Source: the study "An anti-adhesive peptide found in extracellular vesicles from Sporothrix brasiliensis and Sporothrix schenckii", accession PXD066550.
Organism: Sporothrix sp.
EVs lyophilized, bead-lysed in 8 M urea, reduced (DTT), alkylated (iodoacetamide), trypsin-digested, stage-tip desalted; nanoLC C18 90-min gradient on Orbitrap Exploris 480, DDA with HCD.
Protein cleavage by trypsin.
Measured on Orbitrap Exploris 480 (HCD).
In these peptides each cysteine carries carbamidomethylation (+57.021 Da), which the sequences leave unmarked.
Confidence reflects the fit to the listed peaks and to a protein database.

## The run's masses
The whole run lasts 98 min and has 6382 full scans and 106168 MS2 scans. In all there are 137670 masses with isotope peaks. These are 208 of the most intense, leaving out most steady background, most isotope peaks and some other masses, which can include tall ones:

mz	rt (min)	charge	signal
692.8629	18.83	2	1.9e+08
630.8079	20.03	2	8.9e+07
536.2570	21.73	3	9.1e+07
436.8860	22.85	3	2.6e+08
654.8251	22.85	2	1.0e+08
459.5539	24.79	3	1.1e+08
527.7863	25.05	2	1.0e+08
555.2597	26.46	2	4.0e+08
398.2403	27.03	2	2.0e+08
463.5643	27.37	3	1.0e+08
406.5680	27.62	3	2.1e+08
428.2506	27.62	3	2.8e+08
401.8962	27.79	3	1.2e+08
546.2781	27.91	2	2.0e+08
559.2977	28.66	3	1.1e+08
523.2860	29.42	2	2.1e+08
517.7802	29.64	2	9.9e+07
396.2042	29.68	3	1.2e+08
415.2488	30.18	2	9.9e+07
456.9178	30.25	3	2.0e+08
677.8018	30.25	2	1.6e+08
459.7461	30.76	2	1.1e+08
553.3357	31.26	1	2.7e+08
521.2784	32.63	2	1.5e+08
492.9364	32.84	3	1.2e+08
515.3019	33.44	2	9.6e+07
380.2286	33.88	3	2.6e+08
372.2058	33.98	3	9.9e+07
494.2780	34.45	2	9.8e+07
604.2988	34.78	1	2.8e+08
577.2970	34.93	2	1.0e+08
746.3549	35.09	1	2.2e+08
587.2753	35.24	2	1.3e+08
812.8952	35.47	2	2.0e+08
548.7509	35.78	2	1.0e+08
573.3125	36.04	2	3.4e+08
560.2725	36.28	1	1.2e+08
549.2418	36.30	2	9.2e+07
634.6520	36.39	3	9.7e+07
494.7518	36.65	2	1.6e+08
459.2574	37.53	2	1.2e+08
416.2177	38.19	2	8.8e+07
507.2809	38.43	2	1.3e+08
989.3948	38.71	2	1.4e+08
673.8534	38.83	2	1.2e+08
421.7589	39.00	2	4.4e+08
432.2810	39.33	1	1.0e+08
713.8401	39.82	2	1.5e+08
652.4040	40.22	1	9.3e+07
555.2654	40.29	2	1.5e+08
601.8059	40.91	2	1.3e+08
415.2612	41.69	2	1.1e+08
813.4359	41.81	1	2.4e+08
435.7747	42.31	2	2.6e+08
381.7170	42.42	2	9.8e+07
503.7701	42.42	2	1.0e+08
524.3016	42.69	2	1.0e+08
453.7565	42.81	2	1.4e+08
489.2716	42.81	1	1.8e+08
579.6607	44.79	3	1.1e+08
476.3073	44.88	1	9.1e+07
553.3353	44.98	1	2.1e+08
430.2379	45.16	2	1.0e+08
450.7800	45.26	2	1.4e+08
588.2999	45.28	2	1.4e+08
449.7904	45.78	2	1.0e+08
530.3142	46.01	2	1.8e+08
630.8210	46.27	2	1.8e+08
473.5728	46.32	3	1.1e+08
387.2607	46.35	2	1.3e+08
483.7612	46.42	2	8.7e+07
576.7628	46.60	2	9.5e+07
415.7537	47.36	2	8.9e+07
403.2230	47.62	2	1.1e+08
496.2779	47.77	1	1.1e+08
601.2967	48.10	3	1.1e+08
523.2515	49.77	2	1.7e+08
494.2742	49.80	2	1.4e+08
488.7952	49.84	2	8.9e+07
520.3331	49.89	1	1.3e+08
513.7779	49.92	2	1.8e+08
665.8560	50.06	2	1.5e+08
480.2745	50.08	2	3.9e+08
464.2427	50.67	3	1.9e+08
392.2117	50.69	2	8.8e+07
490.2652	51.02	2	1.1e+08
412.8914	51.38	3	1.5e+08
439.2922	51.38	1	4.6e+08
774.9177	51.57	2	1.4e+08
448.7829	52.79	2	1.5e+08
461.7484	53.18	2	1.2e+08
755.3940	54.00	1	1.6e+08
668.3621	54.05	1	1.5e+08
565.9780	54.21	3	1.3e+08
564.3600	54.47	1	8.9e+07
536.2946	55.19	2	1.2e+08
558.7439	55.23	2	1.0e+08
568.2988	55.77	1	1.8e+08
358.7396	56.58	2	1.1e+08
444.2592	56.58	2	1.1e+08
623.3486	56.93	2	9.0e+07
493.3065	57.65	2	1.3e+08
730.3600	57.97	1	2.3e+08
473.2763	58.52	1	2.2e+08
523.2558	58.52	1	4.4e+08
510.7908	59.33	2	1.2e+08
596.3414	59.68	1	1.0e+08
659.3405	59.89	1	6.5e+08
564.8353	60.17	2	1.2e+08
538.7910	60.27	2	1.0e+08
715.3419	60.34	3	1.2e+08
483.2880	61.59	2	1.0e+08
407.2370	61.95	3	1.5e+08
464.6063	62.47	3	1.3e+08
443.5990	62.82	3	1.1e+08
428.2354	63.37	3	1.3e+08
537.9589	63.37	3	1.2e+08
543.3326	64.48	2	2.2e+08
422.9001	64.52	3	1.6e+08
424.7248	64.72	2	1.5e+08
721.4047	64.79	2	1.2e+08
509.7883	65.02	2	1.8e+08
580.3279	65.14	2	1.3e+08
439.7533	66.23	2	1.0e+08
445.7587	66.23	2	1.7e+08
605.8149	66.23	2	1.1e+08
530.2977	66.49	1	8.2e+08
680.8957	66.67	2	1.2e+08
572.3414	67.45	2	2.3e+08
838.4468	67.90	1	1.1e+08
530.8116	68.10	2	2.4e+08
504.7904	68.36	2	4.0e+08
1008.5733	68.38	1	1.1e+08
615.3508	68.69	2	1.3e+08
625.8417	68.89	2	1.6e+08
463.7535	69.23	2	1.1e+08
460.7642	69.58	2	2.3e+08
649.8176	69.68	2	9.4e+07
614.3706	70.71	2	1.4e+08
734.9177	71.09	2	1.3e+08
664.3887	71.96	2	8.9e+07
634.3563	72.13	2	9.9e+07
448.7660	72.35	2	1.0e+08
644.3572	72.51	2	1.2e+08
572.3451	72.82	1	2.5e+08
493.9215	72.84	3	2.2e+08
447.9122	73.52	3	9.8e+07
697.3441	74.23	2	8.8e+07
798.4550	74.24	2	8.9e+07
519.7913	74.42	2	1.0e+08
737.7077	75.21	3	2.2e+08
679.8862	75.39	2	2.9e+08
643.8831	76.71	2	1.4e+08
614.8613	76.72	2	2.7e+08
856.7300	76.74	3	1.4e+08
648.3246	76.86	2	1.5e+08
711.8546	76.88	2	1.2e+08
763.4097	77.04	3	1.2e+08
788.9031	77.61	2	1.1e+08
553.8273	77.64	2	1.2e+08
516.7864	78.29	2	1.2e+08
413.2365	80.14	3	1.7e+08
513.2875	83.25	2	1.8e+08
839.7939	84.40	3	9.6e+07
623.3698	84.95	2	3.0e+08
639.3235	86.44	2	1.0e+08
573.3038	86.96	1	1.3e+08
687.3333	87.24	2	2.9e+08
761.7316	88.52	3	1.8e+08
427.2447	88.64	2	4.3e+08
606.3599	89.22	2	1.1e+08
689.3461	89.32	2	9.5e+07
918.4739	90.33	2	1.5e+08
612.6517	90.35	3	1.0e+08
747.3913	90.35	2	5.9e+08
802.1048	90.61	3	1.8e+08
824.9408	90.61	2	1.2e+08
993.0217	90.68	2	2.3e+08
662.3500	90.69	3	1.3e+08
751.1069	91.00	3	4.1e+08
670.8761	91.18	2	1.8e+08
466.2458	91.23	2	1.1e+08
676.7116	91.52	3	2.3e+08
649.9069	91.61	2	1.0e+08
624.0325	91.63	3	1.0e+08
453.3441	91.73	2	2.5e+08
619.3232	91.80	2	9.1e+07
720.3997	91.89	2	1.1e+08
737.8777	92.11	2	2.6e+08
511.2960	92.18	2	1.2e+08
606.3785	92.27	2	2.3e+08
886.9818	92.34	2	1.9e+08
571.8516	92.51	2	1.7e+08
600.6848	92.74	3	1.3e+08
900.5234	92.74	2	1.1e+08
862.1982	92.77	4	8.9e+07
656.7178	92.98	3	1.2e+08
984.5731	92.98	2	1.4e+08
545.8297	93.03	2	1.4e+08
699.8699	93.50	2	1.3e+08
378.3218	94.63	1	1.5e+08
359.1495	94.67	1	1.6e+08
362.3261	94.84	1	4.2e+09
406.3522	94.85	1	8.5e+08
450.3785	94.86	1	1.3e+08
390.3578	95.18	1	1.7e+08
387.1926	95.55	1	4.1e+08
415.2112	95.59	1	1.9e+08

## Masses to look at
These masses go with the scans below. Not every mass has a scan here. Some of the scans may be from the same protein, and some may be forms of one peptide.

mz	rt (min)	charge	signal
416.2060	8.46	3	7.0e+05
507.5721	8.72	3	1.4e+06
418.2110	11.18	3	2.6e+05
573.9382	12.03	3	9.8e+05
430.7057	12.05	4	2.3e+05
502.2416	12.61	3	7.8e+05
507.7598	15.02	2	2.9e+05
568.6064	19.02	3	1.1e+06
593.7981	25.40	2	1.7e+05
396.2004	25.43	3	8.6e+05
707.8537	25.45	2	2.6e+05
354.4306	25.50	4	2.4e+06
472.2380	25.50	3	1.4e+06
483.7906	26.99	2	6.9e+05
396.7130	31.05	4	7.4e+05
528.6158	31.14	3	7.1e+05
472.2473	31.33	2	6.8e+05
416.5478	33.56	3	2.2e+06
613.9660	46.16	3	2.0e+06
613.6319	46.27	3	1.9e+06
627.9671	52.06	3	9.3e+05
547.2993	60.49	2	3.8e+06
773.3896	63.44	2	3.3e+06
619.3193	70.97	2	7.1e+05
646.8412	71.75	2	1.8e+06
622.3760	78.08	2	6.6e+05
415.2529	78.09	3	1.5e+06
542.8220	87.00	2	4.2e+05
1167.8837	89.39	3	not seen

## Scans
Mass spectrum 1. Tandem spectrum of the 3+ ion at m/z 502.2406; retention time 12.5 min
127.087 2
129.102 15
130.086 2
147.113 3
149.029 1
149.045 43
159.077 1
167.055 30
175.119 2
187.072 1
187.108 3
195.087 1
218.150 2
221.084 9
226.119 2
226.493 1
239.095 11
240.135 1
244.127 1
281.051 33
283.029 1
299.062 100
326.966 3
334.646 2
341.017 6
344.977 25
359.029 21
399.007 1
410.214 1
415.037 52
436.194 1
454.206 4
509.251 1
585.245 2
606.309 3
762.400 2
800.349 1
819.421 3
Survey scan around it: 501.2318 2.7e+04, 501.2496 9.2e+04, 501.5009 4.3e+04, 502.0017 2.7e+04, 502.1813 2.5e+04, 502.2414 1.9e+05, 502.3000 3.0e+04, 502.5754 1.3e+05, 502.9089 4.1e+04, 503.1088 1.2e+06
Peptide call: HGTTGMTGGVSEKDK
P(correct): 90%
Other candidates: n/a
From: GCR1-dependent translation factor 1 (GDT1, A0ABP0B8A7, Sporothrix eucalyptigena)
Fragment matches: 129.102 = y1-H2O | 130.086 = y1-NH3 | 147.113 = y1 | 187.108 = y3-NH3++ | 195.087 = b2 | 244.127 = y2-H2O | 334.646 = b7-H2O++ | 410.214 = y8++ | 436.194 = b5-H2O | 454.206 = b5 | 585.245 = b6 | 606.309 = y5 | 762.400 = y7 | 819.421 = y8

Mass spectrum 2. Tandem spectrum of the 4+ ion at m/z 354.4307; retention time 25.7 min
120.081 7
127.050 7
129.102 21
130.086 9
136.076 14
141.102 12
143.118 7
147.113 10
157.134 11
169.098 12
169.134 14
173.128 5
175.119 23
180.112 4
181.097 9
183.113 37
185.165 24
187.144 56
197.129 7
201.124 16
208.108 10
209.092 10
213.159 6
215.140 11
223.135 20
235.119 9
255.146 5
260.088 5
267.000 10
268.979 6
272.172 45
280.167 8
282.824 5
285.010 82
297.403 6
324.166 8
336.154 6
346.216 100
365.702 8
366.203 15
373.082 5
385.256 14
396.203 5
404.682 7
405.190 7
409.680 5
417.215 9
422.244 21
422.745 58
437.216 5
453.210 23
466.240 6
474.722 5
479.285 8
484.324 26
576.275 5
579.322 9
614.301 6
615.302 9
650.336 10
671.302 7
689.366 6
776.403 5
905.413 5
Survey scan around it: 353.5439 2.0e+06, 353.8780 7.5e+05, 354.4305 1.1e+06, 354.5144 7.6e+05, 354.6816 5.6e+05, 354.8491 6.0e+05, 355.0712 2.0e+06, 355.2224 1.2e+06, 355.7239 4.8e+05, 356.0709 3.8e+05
Peptide call: EVPALPHHEEEK
P(correct): 90%
Other candidates: n/a
From: GCR1-dependent translation factor 1 (GDT1, A0ABP0B8A7, Sporothrix eucalyptigena)
Fragment matches: 129.102 = y1-H2O | 130.086 = y1-NH3 | 147.113 = y1 | 201.124 = a2 | 297.403 = y10++++ | 336.154 = y5++ | 396.203 = y10+++ | 404.682 = y6++ | 453.210 = y7++ | 671.302 = y5 | 905.413 = y7

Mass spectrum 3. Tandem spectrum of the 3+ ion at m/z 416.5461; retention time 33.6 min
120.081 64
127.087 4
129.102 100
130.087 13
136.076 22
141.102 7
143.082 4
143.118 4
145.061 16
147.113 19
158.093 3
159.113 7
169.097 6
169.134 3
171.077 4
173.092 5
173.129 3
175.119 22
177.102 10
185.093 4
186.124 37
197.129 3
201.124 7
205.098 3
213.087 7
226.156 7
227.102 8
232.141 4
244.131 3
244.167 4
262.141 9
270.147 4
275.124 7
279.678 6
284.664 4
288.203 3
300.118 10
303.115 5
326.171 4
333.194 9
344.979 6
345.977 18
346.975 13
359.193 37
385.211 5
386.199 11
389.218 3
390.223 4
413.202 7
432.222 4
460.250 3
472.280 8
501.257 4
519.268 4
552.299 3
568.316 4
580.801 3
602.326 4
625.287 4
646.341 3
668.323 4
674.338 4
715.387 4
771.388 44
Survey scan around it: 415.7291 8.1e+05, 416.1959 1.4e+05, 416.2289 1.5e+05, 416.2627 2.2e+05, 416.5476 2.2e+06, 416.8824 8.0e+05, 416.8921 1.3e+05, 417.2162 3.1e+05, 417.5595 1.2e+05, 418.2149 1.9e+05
Peptide call: SGFGKPSDLPDK
P(correct): 99%
Other candidates: n/a
From: GCR1-dependent translation factor 1 (GDT1, A0ABP0B8A7, Sporothrix eucalyptigena)
Fragment matches: 120.081 = F immonium | 129.102 = y1-H2O | 130.087 = y1-NH3 | 145.061 = b2 | 147.113 = y1 | 244.131 = y2-H2O | 262.141 = y2 | 300.118 = int. PSD | 326.171 = int. DLP | 333.194 = int. FGK | 359.193 = y3 | 386.199 = y7++ | 413.202 = int. PSDL | 472.280 = y4 | 552.299 = y10++ | 580.801 = y11++ | 625.287 = int. PSDLPD | 674.338 = y6 | 771.388 = y7

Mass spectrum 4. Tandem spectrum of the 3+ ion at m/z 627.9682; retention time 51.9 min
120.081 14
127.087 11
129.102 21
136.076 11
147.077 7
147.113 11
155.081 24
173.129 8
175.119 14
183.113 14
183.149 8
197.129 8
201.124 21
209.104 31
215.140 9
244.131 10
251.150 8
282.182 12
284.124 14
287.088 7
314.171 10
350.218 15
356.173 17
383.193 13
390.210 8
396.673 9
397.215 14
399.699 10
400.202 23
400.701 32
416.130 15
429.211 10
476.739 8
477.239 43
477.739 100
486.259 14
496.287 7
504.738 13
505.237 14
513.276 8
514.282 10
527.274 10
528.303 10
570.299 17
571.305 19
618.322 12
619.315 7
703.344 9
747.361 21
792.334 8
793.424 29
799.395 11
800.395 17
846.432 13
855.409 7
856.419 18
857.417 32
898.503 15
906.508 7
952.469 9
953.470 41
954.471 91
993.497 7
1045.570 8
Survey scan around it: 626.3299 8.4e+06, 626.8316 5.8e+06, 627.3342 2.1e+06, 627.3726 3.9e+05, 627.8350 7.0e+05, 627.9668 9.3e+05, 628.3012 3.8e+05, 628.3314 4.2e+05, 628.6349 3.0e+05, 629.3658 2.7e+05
Peptide call: no confident match

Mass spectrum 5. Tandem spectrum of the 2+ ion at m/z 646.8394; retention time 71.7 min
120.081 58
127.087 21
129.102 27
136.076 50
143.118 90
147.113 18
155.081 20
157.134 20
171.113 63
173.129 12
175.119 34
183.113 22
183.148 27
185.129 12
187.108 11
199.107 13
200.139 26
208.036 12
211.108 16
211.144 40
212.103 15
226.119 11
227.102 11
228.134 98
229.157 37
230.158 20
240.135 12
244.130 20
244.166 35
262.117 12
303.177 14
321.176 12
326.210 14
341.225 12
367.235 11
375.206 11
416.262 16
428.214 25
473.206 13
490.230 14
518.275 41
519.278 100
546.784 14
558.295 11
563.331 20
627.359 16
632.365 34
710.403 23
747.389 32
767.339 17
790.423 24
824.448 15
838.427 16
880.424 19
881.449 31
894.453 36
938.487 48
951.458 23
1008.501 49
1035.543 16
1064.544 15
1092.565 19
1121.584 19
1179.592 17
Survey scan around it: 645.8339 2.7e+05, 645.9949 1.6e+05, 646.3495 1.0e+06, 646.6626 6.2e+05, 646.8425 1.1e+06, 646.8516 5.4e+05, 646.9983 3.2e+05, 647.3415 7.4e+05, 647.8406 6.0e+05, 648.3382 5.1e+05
Peptide call: INLAINYDMPK picked at isotope +1
P(correct): 99%
Other candidates: n/a
From: RNA helicase (SUB2, A0ABP0C3M4, Sporothrix eucalyptigena)
Fragment matches: 129.102 = y1-H2O | 136.076 = Y immonium | 147.113 = y1 | 200.139 = a2 | 211.108 = b2-NH3 | 228.134 = b2 | 244.166 = y2 | 375.206 = y3 | 473.206 = y4-NH3 | 490.230 = y4 | 767.339 = y6 | 880.424 = y7 | 951.458 = y8 | 1064.544 = y9

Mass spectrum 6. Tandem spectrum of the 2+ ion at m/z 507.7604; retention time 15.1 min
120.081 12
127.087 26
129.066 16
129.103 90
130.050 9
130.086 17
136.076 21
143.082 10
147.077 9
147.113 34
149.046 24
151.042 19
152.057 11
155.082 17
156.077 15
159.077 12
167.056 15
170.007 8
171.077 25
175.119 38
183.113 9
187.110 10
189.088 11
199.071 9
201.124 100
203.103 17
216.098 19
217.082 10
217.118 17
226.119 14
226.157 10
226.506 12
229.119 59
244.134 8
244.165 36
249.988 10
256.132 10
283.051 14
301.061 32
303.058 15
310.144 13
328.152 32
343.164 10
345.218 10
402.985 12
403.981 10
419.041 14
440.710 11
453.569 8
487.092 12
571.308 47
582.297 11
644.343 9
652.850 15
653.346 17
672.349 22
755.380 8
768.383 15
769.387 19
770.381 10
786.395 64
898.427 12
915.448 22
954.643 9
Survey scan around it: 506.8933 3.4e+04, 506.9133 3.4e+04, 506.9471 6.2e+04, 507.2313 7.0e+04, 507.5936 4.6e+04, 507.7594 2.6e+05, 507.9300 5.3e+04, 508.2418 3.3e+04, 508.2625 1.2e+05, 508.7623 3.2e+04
Peptide call: VENTPETPK
P(correct): 99%
Other candidates: n/a
From: GCR1-dependent translation factor 1 (GDT1, A0ABP0B8A7, Sporothrix eucalyptigena)
Fragment matches: 129.103 = y1-H2O | 130.086 = y1-NH3 | 147.113 = y1 | 201.124 = a2 | 226.157 = y2-H2O | 229.119 = b2 | 244.165 = y2 | 328.152 = int. TPE | 343.164 = b3 | 345.218 = y3 | 571.308 = y5 | 672.349 = y6 | 768.383 = y7-H2O | 769.387 = y7-NH3 | 786.395 = y7 | 898.427 = y8-NH3 | 915.448 = y8

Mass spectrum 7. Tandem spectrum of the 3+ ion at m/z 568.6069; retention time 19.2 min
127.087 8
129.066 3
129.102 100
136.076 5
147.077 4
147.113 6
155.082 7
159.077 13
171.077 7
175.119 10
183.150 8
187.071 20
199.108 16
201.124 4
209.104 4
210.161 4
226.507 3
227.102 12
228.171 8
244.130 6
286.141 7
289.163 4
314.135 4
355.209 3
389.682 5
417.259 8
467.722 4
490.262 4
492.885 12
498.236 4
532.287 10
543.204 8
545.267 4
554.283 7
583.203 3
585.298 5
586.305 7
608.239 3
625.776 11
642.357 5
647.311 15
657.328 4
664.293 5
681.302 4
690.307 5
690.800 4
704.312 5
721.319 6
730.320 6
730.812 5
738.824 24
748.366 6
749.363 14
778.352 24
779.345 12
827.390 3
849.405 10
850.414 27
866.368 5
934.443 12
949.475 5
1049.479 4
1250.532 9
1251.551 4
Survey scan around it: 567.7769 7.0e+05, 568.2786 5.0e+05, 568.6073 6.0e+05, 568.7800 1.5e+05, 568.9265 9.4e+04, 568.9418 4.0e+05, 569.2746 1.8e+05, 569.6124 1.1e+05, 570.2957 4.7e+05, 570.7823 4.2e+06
Peptide call: KVPESNDGVMDDKNR
P(correct): 99%
Other candidates: n/a
From: GCR1-dependent translation factor 1 (GDT1, A0ABP0B8A7, Sporothrix eucalyptigena)
Fragment matches: 175.119 = y1 | 210.161 = b2-H2O | 228.171 = b2 | 289.163 = y2 | 314.135 = int. PES | 389.682 = y6++ | 417.259 = y3 | 467.722 = y8++ | 492.885 = y13+++ | 532.287 = y4 | 543.204 = int. PESND | 625.776 = y11++ | 647.311 = y5 | 681.302 = y12-H2O++ | 690.307 = y12++ | 730.320 = y13-NH3++ | 738.824 = y13++ | 778.352 = y6 | 779.345 = y14-H2O++ | 827.390 = b8 | 934.443 = y8 | 1049.479 = y9 | 1250.532 = y11

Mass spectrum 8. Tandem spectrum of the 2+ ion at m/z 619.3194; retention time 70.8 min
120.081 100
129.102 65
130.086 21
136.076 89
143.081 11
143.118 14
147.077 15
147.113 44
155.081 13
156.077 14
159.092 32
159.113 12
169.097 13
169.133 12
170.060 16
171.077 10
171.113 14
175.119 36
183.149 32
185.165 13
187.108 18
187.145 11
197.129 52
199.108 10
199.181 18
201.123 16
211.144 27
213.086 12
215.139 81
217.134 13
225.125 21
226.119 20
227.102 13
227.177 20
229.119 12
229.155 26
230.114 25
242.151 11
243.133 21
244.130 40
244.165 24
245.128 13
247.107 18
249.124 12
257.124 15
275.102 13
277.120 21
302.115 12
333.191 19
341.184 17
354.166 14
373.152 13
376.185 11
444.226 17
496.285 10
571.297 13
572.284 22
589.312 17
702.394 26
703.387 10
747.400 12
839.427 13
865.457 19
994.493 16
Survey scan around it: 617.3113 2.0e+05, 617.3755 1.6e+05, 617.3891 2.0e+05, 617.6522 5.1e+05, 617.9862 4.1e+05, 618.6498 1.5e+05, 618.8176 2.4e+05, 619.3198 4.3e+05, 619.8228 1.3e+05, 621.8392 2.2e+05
Peptide call: ELEYLQQWK picked at isotope +1
P(correct): 99%
Other candidates: n/a
From: WKF domain-containing protein (SEUCBS140593_008471, A0ABP0CLS3, Sporothrix eucalyptigena)
Fragment matches: 129.102 = y1-H2O | 130.086 = y1-NH3 | 136.076 = Y immonium | 147.113 = y1 | 159.092 = W immonium | 215.139 = a2 | 225.125 = b2-H2O | 243.133 = b2 | 333.191 = y2 | 354.166 = b3-H2O | 444.226 = y3-NH3 | 571.297 = y4-H2O | 572.284 = y4-NH3 | 589.312 = y4 | 702.394 = y5 | 865.457 = y6 | 994.493 = y7

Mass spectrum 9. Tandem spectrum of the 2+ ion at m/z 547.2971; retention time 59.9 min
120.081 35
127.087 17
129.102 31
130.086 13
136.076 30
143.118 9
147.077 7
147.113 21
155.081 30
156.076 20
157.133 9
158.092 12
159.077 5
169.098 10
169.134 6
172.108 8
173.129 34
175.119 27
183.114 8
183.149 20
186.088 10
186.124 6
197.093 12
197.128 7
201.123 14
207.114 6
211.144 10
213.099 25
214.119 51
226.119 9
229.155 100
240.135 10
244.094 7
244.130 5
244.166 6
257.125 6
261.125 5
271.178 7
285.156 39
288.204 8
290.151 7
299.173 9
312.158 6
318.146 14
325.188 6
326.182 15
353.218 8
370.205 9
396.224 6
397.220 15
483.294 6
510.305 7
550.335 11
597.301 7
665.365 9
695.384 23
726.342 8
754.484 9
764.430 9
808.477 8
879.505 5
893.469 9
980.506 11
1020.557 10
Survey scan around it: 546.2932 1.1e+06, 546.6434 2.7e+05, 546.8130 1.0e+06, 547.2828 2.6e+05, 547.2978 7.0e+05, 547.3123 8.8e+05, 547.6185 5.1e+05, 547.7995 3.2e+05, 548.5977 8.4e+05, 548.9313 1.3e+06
Peptide call: LSEVDYVLR
P(correct): 99%
Other candidates: n/a
From: WKF domain-containing protein (SEUCBS140593_008471, A0ABP0CLS3, Sporothrix eucalyptigena)
Fragment matches: 136.076 = Y immonium | 158.092 = y1-NH3 | 173.129 = a2 | 175.119 = y1 | 183.114 = b2-H2O | 201.123 = b2 | 271.178 = y2-NH3 | 288.204 = y2 | 312.158 = b3-H2O | 550.335 = y4 | 665.365 = y5 | 764.430 = y6 | 893.469 = y7 | 980.506 = y8

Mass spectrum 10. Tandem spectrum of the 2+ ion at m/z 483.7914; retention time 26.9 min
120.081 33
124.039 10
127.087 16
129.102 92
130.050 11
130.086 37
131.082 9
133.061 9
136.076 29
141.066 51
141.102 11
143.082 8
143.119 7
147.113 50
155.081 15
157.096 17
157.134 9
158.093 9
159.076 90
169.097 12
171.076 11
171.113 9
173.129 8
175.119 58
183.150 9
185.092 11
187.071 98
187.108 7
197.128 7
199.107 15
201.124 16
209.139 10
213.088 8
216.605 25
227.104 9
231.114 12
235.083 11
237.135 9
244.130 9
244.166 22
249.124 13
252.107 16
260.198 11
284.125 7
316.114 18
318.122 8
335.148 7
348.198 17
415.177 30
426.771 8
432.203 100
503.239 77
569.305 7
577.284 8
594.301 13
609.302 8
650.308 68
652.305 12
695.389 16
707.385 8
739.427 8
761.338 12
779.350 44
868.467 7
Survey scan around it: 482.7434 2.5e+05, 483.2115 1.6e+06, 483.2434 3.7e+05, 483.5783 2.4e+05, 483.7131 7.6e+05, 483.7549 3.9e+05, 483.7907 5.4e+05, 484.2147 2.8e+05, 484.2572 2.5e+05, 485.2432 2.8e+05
Peptide call: NHQTLLIK
P(correct): 75%
Other candidates: other [25%]
From: WKF domain-containing protein (SEUCBS140593_008471, A0ABP0CLS3, Sporothrix eucalyptigena), if the peptide is right
Fragment matches: 129.102 = y1-H2O | 130.086 = y1-NH3 | 147.113 = y1 | 235.083 = b2-NH3 | 252.107 = b2 | 260.198 = y2 | 426.771 = y7++ | 594.301 = b5 | 707.385 = b6

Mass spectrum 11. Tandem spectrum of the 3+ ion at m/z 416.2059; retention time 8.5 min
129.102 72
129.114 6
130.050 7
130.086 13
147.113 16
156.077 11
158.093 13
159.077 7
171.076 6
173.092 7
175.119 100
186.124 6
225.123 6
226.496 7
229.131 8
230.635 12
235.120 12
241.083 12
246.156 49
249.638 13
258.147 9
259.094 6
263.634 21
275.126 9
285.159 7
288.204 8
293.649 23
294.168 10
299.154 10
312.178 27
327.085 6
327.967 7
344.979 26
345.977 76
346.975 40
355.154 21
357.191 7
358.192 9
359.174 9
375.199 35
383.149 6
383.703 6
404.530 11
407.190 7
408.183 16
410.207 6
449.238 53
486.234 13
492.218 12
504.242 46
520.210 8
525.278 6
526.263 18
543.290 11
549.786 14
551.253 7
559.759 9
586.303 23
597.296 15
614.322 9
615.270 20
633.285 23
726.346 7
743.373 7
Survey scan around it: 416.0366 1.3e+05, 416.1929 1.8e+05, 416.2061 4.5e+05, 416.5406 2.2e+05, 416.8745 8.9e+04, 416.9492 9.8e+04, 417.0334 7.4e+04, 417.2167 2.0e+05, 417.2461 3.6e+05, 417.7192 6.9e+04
Peptide call: EAREKEEAER
P(correct): 98%
Other candidates: n/a
From: Transglutaminase-like domain-containing protein (SEPCBS119000_004295, A0ABP0DRG4, Sporothrix epigloea)
Fragment matches: 129.114 = R immonium | 158.093 = y1-NH3 | 173.092 = a2 | 175.119 = y1 | 299.154 = b5-NH3++ | 357.191 = b3 | 375.199 = y3 | 410.207 = p-H2O+++ | 486.234 = b4 | 504.242 = y4 | 543.290 = int. REKE | 597.296 = b5-NH3 | 614.322 = b5 | 615.270 = y5-H2O | 633.285 = y5 | 726.346 = b6-NH3 | 743.373 = b6

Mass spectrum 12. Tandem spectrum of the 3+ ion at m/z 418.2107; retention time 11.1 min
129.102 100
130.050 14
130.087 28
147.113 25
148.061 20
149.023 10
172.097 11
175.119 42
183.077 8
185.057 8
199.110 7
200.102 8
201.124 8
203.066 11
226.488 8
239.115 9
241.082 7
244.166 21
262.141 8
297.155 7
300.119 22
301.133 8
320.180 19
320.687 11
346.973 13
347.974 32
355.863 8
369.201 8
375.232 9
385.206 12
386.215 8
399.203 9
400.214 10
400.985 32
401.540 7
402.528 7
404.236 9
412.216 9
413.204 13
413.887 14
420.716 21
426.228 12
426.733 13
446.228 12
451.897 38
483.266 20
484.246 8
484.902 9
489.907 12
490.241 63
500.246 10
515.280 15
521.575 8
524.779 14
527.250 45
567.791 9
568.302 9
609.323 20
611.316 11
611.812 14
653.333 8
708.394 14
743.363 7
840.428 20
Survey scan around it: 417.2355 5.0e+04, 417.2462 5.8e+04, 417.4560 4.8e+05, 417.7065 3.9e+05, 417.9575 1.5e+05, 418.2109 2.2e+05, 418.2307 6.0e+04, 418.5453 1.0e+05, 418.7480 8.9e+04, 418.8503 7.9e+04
Peptide call: PSDLPDKTHDK
P(correct): 99%
Other candidates: n/a
From: GCR1-dependent translation factor 1 (GDT1, A0ABP0B8A7, Sporothrix eucalyptigena)
Fragment matches: 129.102 = y1-H2O | 130.087 = y1-NH3 | 147.113 = y1 | 200.102 = y3++ | 262.141 = y2 | 300.119 = b3 | 385.206 = a4 | 399.203 = y3 | 413.204 = b4 | 420.716 = y7++ | 500.246 = y4 | 611.316 = y5-NH3 | 743.363 = y6 | 840.428 = y7

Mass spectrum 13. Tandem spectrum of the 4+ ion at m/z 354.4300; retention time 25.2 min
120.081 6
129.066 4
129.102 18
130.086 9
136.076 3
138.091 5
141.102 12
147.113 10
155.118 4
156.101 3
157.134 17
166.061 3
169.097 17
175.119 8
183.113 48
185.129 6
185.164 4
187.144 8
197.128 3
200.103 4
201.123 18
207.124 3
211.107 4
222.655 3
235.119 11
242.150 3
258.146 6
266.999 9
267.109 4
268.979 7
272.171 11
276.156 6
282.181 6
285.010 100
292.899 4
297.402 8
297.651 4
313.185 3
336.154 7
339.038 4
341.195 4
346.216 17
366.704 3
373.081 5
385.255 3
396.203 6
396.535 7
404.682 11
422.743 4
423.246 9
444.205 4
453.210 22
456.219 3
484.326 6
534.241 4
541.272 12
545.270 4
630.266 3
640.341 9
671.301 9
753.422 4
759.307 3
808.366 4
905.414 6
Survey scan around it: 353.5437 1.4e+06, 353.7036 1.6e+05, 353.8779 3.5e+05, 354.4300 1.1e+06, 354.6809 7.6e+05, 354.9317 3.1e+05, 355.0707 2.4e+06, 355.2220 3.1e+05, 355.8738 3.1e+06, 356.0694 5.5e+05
Same precursor as scan 2. The peaks in common include that scan's y1, y5, y5++, y6++, y7, y7++, y10+++ and y10++++.
Peptide call: EVPALPHHEEEK
P(correct): 99%
Other candidates: n/a
From: GCR1-dependent translation factor 1 (GDT1, A0ABP0B8A7, Sporothrix eucalyptigena)
Fragment matches: 129.102 = y1-H2O | 130.086 = y1-NH3 | 147.113 = y1 | 201.123 = a2 | 211.107 = b2-H2O | 258.146 = y2-H2O | 276.156 = y2 | 282.181 = int. PAL | 297.402 = y10++++ | 297.651 = y10++++ 13C | 336.154 = y5++ | 396.203 = y10+++ | 396.535 = y10+++ 13C | 404.682 = y6++ | 444.205 = y7-H2O++ | 453.210 = y7++ | 534.241 = y4 | 545.270 = y9++ | 630.266 = int. PHHEE | 671.301 = y5 | 759.307 = int. PHHEEE | 808.366 = y6 | 905.414 = y7

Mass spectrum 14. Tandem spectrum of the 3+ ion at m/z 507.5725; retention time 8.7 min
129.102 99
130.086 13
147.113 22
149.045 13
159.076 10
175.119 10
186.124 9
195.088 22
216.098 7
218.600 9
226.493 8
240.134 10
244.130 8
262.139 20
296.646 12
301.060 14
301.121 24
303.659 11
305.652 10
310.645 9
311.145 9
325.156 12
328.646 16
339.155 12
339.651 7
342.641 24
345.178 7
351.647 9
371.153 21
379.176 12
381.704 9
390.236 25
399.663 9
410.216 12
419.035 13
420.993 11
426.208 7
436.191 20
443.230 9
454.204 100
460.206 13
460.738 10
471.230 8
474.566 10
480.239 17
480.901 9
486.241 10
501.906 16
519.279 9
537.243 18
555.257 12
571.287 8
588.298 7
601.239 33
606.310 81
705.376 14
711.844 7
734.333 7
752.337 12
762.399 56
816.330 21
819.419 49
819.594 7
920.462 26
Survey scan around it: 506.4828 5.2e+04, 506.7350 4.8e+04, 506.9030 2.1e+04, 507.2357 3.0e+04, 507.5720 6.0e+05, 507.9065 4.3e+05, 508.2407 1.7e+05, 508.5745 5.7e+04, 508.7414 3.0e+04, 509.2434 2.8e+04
Against scan 1, this peptide measures about 16.00 Da heavier. Shared peaks include that scan's b2, b5, y1, y5, y7, y8 and y8++. Moved by the same mass: that scan's b6 to 601.239.
Peptide call: HGTTGM[Oxidation]TGGVSEKDK
P(correct): 99%
Other candidates: n/a
From: GCR1-dependent translation factor 1 (GDT1, A0ABP0B8A7, Sporothrix eucalyptigena)
Fragment matches: 129.102 = y1-H2O | 130.086 = y1-NH3 | 147.113 = y1 | 159.076 = int. GT | 195.088 = b2 | 216.098 = int. TGG | 218.600 = b5-H2O++ | 244.130 = y2-H2O | 262.139 = y2 | 301.121 = b6++ | 303.659 = y5++ | 342.641 = b7-H2O++ | 345.178 = int. SEK | 351.647 = b7++ | 371.153 = b8-H2O++ | 379.176 = b4-H2O | 381.704 = y7++ | 390.236 = y3 | 399.663 = b9-H2O++ | 410.216 = y8++ | 426.208 = a5 | 436.191 = b5-H2O | 454.204 = b5 | 460.206 = int. SEKD | 460.738 = y9++ | 486.241 = p-CH4SO+++ | 519.279 = y4 | 537.243 = b6-CH4SO | 588.298 = y5-H2O | 601.239 = b6 | 606.310 = y5 | 705.376 = y6 | 752.337 = b9-CH4SO | 762.399 = y7 | 816.330 = b9 | 819.419 = y8 | 920.462 = y9

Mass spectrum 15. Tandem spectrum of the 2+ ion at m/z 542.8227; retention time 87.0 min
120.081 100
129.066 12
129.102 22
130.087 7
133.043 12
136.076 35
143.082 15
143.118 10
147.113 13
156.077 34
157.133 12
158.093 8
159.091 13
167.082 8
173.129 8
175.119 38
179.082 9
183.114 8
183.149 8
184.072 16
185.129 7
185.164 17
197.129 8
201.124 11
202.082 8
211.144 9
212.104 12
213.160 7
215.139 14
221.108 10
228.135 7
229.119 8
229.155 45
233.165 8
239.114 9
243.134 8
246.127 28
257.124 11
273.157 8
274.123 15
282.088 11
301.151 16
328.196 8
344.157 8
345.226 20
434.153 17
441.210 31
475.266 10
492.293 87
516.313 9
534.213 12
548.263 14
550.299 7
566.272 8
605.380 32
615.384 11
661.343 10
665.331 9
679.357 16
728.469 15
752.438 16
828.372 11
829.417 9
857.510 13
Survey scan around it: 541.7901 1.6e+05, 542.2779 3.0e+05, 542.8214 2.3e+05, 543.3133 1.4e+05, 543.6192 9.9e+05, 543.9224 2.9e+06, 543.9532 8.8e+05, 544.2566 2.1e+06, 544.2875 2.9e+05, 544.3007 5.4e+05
Peptide call: GAVELVDLIR
P(correct): 85%
Other candidates: GAVELIDLVR [5%]
From: Exocyst complex component SEC5 (SEC5, A0ABP0BVM3, Sporothrix eucalyptigena)
Fragment matches, taking the likeliest candidate: 129.066 = b2 | 158.093 = y1-NH3 | 175.119 = y1 | 228.135 = b3 | 516.313 = y4 | 615.384 = y5 | 728.469 = y6 | 857.510 = y7

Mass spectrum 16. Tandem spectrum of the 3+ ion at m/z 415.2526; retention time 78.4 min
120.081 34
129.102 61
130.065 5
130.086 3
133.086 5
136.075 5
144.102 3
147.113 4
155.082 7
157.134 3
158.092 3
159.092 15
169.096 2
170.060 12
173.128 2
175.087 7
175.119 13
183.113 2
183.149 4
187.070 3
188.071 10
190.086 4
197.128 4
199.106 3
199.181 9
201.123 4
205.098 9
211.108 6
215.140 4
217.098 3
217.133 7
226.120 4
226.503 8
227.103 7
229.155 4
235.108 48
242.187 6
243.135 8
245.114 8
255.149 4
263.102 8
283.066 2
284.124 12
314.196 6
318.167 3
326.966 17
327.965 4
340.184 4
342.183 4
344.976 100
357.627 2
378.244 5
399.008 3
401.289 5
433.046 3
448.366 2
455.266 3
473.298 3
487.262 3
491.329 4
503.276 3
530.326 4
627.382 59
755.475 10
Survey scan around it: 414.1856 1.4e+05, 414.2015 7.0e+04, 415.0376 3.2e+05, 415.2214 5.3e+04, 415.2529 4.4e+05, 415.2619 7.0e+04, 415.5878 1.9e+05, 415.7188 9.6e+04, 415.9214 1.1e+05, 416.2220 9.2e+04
Peptide call: DFLLKPELIR
P(correct): 99%
Other candidates: n/a
From: RNA helicase (SUB2, A0ABP0C3M4, Sporothrix eucalyptigena)
Fragment matches: 120.081 = F immonium | 158.092 = y1-NH3 | 175.119 = y1 | 235.108 = a2 | 263.102 = b2 | 314.196 = y5++ | 340.184 = int. PEL | 378.244 = y6++ | 401.289 = y3 | 491.329 = y8++ | 530.326 = y4 | 627.382 = y5 | 755.475 = y6

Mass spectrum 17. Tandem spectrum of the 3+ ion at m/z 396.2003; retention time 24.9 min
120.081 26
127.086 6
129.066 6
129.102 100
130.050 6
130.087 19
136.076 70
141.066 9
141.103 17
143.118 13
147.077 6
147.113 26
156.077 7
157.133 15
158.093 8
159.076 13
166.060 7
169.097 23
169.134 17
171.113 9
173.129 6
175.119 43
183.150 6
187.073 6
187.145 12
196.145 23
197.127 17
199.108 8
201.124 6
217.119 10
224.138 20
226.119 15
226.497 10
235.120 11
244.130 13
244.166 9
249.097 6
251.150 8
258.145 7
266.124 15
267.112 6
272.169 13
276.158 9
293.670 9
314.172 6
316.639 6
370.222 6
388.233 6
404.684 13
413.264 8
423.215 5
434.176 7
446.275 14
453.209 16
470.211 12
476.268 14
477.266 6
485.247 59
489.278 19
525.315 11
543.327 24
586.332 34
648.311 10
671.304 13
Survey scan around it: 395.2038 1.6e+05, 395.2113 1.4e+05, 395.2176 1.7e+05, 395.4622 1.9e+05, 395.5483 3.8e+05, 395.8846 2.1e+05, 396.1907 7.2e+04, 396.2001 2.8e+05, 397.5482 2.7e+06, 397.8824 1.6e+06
Against scan 13, this peptide measures about 228.11 Da lighter. Recurring here: that scan's y1, y2, y5, y6++ and y7++.
Peptide call: PALPHHEEEK
P(correct): 90%
Other candidates: n/a
From: GCR1-dependent translation factor 1 (GDT1, A0ABP0B8A7, Sporothrix eucalyptigena)
Fragment matches: 129.102 = y1-H2O | 130.087 = y1-NH3 | 141.103 = a2 | 147.113 = y1 | 169.097 = b2 | 258.145 = y2-H2O | 276.158 = y2 | 404.684 = y6++ | 453.209 = y7++ | 671.304 = y5

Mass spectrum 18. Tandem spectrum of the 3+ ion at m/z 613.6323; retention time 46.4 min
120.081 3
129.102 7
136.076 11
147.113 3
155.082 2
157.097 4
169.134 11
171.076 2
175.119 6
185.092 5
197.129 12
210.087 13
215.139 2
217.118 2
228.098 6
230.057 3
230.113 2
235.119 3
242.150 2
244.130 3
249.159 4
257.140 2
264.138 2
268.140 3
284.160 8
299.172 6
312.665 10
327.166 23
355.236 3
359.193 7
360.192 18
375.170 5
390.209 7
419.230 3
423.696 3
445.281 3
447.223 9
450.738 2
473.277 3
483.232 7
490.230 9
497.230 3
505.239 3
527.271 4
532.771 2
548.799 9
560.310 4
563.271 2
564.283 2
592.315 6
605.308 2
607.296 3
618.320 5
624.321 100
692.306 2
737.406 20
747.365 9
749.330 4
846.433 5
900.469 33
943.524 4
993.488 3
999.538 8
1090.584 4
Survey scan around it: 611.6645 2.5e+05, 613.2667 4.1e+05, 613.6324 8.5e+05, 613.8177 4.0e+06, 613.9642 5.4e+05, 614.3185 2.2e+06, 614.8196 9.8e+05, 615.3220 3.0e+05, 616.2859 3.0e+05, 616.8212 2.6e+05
Peptide call: DGRPHEGPFVEIENSR
P(correct): 90%
Other candidates: n/a
From: GCR1-dependent translation factor 1 (GDT1, A0ABP0B8A7, Sporothrix eucalyptigena)
Fragment matches: 120.081 = F immonium | 175.119 = y1 | 375.170 = b7++ | 423.696 = b8++ | 497.230 = b9++ | 505.239 = y4 | 563.271 = b5 | 618.320 = y5 | 692.306 = b6 | 747.365 = y6 | 749.330 = b7 | 846.433 = y7 | 993.488 = y8

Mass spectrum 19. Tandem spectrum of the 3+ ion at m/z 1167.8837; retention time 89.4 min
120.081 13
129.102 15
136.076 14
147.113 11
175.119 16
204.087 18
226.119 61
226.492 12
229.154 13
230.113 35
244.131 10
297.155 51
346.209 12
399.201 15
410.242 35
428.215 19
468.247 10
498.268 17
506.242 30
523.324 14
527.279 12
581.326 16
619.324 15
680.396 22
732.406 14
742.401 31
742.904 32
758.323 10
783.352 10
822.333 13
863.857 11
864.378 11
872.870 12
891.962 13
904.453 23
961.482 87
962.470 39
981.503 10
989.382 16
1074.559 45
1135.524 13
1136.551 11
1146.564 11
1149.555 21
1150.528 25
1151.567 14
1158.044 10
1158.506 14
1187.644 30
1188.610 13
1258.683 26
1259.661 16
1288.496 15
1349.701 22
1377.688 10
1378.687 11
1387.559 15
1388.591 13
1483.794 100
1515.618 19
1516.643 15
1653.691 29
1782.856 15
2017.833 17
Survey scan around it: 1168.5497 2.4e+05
Peptide call: ATADCGFEHPSDVQQTCIPQALIGGDIICQAK picked at isotope +1
P(correct): 99%
Other candidates: n/a
From: RNA helicase (SUB2, A0ABP0C3M4, Sporothrix eucalyptigena)
Fragment matches: 120.081 = F immonium | 129.102 = y1-H2O | 147.113 = y1 | 226.119 = b3-H2O | 230.113 = int. QT | 244.131 = b3 | 297.155 = int. PQA | 346.209 = y3 | 410.242 = int. IPQA | 506.242 = y4 | 523.324 = int. PQALI | 619.324 = y5 | 732.406 = y6 | 742.401 = y14++ | 742.904 = y14++ 13C | 758.323 = b14++ | 822.333 = b15++ | 863.857 = b16-H2O++ | 872.870 = b16++ | 904.453 = y8 | 961.482 = y9 | 989.382 = b9 | 1074.559 = y10 | 1187.644 = y11 | 1258.683 = y12 | 1288.496 = b12 | 1387.559 = b13 | 1483.794 = y14 | 1515.618 = b14 | 2017.833 = b18

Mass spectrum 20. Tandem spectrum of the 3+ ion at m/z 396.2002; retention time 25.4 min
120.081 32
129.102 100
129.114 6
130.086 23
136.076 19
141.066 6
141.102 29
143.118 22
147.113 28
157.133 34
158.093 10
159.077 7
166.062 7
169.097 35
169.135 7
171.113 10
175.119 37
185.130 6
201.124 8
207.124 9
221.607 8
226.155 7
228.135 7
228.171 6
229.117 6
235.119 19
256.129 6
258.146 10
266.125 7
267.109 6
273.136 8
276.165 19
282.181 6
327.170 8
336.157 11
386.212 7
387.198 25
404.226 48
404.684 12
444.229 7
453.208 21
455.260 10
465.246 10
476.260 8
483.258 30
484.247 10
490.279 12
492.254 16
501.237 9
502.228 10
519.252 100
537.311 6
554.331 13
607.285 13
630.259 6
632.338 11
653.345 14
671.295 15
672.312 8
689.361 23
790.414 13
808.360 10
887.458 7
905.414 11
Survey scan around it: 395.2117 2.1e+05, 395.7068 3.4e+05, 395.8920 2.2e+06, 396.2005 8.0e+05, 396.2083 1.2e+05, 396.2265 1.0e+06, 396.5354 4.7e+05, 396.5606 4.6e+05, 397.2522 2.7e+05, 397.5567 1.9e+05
Same precursor as scan 17. The peaks in common include that scan's b2, y1, y5, y6++ and y7++.
Peptide call: PALPHHEEEK
P(correct): 99%
Other candidates: n/a
From: GCR1-dependent translation factor 1 (GDT1, A0ABP0B8A7, Sporothrix eucalyptigena)
Fragment matches: 129.102 = y1-H2O | 130.086 = y1-NH3 | 141.102 = a2 | 147.113 = y1 | 169.097 = b2 | 258.146 = y2-H2O | 282.181 = b3 | 336.157 = y5++ | 404.684 = y6++ | 453.208 = y7++ | 501.237 = y8-NH3++ | 630.259 = int. PHHEE | 653.345 = b6 | 671.295 = y5 | 808.360 = y6 | 905.414 = y7

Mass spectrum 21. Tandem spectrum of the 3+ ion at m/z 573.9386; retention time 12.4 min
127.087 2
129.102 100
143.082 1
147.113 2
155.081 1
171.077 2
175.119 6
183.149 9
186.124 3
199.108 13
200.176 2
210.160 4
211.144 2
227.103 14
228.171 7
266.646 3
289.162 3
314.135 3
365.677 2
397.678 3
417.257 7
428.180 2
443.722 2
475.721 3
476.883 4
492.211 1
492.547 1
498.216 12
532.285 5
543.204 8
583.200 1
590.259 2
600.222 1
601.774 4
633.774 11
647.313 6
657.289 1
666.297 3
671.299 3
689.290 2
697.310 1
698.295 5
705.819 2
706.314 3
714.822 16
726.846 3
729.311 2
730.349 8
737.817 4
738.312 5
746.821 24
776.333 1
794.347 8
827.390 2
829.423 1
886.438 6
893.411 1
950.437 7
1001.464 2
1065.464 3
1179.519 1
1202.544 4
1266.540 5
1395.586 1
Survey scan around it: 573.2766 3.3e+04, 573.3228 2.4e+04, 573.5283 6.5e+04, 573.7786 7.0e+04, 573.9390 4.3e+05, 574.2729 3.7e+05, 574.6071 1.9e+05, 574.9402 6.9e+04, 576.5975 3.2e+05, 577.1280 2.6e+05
Relative to scan 7, the neutral mass is about 16.00 Da heavier. Shared peaks include scan 7's b2, b8, y1, y2, y3, y4 and y5. Shifted by that mass, divided by the ion's charge: scan 7's y6 to 794.347, y6++ to 397.678, y8 to 950.437, y8++ to 475.721, y9 to 1065.464.
Peptide call: KVPESNDGVM[Oxidation]DDKNR
P(correct): 99%
Other candidates: n/a
From: GCR1-dependent translation factor 1 (GDT1, A0ABP0B8A7, Sporothrix eucalyptigena)
Fragment matches: 175.119 = y1 | 200.176 = a2 | 210.160 = b2-H2O | 211.144 = b2-NH3 | 228.171 = b2 | 266.646 = y4++ | 289.162 = y2 | 314.135 = int. PES | 365.677 = y6-CH4SO++ | 397.678 = y6++ | 417.257 = y3 | 428.180 = int. PESN | 443.722 = y8-CH4SO++ | 475.721 = y8++ | 498.216 = y13+++ | 532.285 = y4 | 543.204 = int. PESND | 590.259 = y10++ | 601.774 = y11-CH4SO++ | 633.774 = y11++ | 647.313 = y5 | 666.297 = y12-CH4SO++ | 689.290 = y12-H2O++ | 698.295 = y12++ | 714.822 = y13-CH4SO++ | 730.349 = y6-CH4SO | 737.817 = y13-H2O++ | 738.312 = y13-NH3++ | 746.821 = y13++ | 776.333 = y6-H2O | 794.347 = y6 | 827.390 = b8 | 829.423 = y7-CH4SO | 886.438 = y8-CH4SO | 893.411 = y7 | 950.437 = y8 | 1001.464 = y9-CH4SO | 1065.464 = y9 | 1202.544 = y11-CH4SO | 1266.540 = y11 | 1395.586 = y12

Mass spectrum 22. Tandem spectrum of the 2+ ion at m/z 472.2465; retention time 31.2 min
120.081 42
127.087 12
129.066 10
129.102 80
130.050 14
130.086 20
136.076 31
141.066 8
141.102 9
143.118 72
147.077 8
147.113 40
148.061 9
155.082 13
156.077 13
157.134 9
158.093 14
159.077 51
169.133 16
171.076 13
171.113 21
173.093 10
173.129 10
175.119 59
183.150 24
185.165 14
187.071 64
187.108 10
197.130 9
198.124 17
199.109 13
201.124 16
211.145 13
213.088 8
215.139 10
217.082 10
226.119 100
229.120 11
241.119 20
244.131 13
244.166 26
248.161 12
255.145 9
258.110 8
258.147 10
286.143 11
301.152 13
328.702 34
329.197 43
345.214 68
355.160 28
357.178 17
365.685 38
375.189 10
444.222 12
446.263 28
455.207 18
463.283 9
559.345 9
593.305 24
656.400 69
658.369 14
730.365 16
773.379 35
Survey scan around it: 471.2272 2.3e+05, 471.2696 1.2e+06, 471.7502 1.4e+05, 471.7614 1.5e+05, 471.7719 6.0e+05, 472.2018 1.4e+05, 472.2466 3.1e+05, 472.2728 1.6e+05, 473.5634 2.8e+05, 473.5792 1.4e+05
Peptide call: GIDTIDGPR
P(correct): 65%
Other candidates: other [35%]
From: Uncharacterized protein (SEUCBS140593_010018, A0ABP0D387, Sporothrix eucalyptigena), if the peptide is right
Fragment matches: 143.118 = a2 | 158.093 = y1-NH3 | 171.113 = b2 | 175.119 = y1 | 255.145 = y2-NH3 | 258.147 = a3 | 286.143 = b3 | 329.197 = y3 | 444.222 = y4 | 773.379 = y7

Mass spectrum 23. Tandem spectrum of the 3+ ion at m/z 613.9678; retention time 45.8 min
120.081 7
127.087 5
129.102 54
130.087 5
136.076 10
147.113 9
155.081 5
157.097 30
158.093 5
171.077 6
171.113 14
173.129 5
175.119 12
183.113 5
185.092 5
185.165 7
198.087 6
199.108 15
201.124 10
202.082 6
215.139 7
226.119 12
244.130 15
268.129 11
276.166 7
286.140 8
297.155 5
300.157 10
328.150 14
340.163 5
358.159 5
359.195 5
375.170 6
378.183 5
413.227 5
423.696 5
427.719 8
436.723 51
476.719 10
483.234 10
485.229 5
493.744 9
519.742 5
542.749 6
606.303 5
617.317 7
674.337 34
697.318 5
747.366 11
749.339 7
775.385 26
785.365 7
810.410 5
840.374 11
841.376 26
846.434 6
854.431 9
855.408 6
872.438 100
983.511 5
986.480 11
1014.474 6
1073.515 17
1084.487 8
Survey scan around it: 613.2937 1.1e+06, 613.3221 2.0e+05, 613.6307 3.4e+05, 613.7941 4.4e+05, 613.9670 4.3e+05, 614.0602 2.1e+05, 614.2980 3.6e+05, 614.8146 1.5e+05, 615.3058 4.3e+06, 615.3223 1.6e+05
Peptide call: DGRPHEGPFVEIENSR picked at isotope +1
P(correct): 75%
Other candidates: other [25%]
From: GCR1-dependent translation factor 1 (GDT1, A0ABP0B8A7, Sporothrix eucalyptigena), if the peptide is right
Fragment matches: 120.081 = F immonium | 158.093 = y1-NH3 | 175.119 = y1 | 375.170 = b7++ | 423.696 = b8++ | 747.366 = y6 | 749.339 = b7 | 846.434 = y7

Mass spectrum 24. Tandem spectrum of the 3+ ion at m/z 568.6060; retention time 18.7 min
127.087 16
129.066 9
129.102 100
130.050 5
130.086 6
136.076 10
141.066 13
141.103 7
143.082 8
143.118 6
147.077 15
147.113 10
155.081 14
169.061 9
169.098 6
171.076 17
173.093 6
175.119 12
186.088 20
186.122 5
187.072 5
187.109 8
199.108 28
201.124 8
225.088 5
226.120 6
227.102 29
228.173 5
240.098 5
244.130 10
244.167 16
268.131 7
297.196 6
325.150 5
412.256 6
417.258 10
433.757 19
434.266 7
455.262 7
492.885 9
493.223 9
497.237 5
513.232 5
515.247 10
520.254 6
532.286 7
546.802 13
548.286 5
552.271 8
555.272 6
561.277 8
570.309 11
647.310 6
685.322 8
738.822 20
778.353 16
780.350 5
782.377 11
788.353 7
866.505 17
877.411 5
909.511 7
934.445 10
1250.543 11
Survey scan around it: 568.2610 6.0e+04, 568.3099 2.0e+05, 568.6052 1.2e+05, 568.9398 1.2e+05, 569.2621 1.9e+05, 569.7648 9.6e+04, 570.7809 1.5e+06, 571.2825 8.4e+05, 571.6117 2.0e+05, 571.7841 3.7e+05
The same precursor as scan 7. The peaks in common include that scan's y3, y4, y5, y6, y8, y11, y13++ and y13+++.
Peptide call: KVPESNDGVMDDKNR
P(correct): 99%
Other candidates: n/a
From: GCR1-dependent translation factor 1 (GDT1, A0ABP0B8A7, Sporothrix eucalyptigena)
Fragment matches: 175.119 = y1 | 228.173 = b2 | 417.258 = y3 | 492.885 = y13+++ | 493.223 = y13+++ 13C | 520.254 = b10-H2O++ | 532.286 = y4 | 647.310 = y5 | 738.822 = y13++ | 778.353 = y6 | 788.353 = y14++ | 877.411 = y7 | 934.445 = y8 | 1250.543 = y11

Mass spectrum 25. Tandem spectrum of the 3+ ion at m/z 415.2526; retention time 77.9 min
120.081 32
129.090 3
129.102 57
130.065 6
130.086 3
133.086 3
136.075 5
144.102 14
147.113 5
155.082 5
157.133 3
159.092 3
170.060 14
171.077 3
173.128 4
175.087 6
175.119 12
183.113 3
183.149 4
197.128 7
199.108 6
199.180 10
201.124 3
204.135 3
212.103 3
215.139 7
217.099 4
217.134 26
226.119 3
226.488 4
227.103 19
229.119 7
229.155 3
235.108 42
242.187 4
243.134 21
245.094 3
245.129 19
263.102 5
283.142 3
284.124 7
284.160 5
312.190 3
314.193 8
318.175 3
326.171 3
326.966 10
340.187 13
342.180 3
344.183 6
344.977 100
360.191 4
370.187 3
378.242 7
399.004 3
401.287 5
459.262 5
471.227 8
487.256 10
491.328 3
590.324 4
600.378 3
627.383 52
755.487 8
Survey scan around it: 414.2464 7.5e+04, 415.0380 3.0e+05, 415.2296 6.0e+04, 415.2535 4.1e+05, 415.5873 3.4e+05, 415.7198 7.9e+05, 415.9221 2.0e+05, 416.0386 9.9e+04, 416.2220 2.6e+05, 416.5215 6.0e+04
The same precursor as scan 16. Recurring here: that scan's b2, y1, y3, y5, y5++, y6++ and y8++.
Peptide call: DFLLKPELIR
P(correct): 99%
Other candidates: n/a
From: RNA helicase (SUB2, A0ABP0C3M4, Sporothrix eucalyptigena)
Fragment matches: 120.081 = F immonium | 175.119 = y1 | 235.108 = a2 | 245.094 = b2-H2O | 263.102 = b2 | 314.193 = y5++ | 340.187 = int. PEL | 378.242 = y6++ | 401.287 = y3 | 491.328 = y8++ | 627.383 = y5

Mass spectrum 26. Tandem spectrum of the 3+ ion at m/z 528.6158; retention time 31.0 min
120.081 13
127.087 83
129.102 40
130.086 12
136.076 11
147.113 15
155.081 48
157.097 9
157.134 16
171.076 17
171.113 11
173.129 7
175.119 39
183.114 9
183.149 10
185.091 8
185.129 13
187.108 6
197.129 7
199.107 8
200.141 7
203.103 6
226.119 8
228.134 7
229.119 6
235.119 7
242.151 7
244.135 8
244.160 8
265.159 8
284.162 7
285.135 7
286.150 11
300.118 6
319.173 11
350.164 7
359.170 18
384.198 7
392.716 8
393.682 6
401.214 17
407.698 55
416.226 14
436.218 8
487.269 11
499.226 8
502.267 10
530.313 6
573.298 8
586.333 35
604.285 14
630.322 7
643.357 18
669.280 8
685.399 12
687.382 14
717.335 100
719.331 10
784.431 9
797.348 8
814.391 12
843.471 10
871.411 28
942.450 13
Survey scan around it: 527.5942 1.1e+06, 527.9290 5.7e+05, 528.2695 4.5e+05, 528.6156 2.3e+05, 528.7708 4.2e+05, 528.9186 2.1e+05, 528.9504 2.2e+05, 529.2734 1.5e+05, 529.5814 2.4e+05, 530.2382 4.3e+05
Peptide call: SPETHPHIVVGTPGR
P(correct): 90%
Other candidates: n/a
From: RNA helicase (SUB2, A0ABP0C3M4, Sporothrix eucalyptigena)
Fragment matches: 157.097 = a2 | 175.119 = y1 | 185.091 = b2 | 244.135 = y5++ | 393.682 = b7++ | 487.269 = y5 | 586.333 = y6 | 685.399 = y7

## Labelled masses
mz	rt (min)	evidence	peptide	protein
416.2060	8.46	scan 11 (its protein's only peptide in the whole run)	EAREKEEAER	Transglutaminase-like domain-containing protein (A0ABP0DRG4) (rests on one peptide)
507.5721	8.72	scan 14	HGTTGM[Oxidation]TGGVSEKDK	GDT1
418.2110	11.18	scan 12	PSDLPDKTHDK	GDT1
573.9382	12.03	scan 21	KVPESNDGVM[Oxidation]DDKNR	GDT1
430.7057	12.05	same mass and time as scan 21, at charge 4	KVPESNDGVM[Oxidation]DDKNR	GDT1
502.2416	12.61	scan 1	HGTTGMTGGVSEKDK	GDT1
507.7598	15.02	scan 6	VENTPETPK	GDT1
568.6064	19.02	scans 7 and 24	KVPESNDGVMDDKNR	GDT1
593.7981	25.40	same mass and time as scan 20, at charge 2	PALPHHEEEK	GDT1
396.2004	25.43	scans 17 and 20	PALPHHEEEK	GDT1
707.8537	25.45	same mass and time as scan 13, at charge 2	EVPALPHHEEEK	GDT1
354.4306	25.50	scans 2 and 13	EVPALPHHEEEK	GDT1
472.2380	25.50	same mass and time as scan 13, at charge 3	EVPALPHHEEEK	GDT1
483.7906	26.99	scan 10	NHQTLLIK (uncertain)	WKF domain-containing protein (A0ABP0CLS3), if the peptide is right
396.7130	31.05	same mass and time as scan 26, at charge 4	SPETHPHIVVGTPGR	SUB2
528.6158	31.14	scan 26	SPETHPHIVVGTPGR	SUB2
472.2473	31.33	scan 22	GIDTIDGPR (uncertain)	Uncharacterized protein (A0ABP0D387), if the peptide is right
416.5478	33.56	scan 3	SGFGKPSDLPDK	GDT1
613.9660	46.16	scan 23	DGRPHEGPFVEIENSR picked at isotope +1 (uncertain)	GDT1, if the peptide is right
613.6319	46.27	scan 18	DGRPHEGPFVEIENSR	GDT1
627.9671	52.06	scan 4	unknown	-
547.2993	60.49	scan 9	LSEVDYVLR	WKF domain-containing protein (A0ABP0CLS3)
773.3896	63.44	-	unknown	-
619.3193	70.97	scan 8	ELEYLQQWK picked at isotope +1	WKF domain-containing protein (A0ABP0CLS3)
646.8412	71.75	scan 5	INLAINYDMPK picked at isotope +1	SUB2
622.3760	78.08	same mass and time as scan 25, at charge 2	DFLLKPELIR	SUB2
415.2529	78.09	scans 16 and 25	DFLLKPELIR	SUB2
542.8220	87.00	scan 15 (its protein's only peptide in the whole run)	GAVELVDLIR	SEC5 (rests on one peptide)
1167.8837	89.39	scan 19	ATADCGFEHPSDVQQTCIPQALIGGDIICQAK picked at isotope +1	SUB2

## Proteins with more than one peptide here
- Scans 1, 2, 3, 6, 7, 12, 13, 14, 17, 18, 20, 21 and 24: 8 peptides of GCR1-dependent translation factor 1 (GDT1, A0ABP0B8A7, Sporothrix eucalyptigena). These scans cover residues 129-144, 159-173, 178-192, 205-225 and 249-264 of its 596 residues. Scan 23 may belong here too.
- Scans 5, 16, 19, 25 and 26: 4 peptides of RNA helicase (SUB2, A0ABP0C3M4, Sporothrix eucalyptigena). These scans cover residues 58-99, 172-186 and 368-378 of its 448 residues.
- Scans 8 and 9: 2 peptides of WKF domain-containing protein (SEUCBS140593_008471, A0ABP0CLS3, Sporothrix eucalyptigena). These scans cover residues 135-143 and 269-277 of its 437 residues. Scan 10 may belong here too.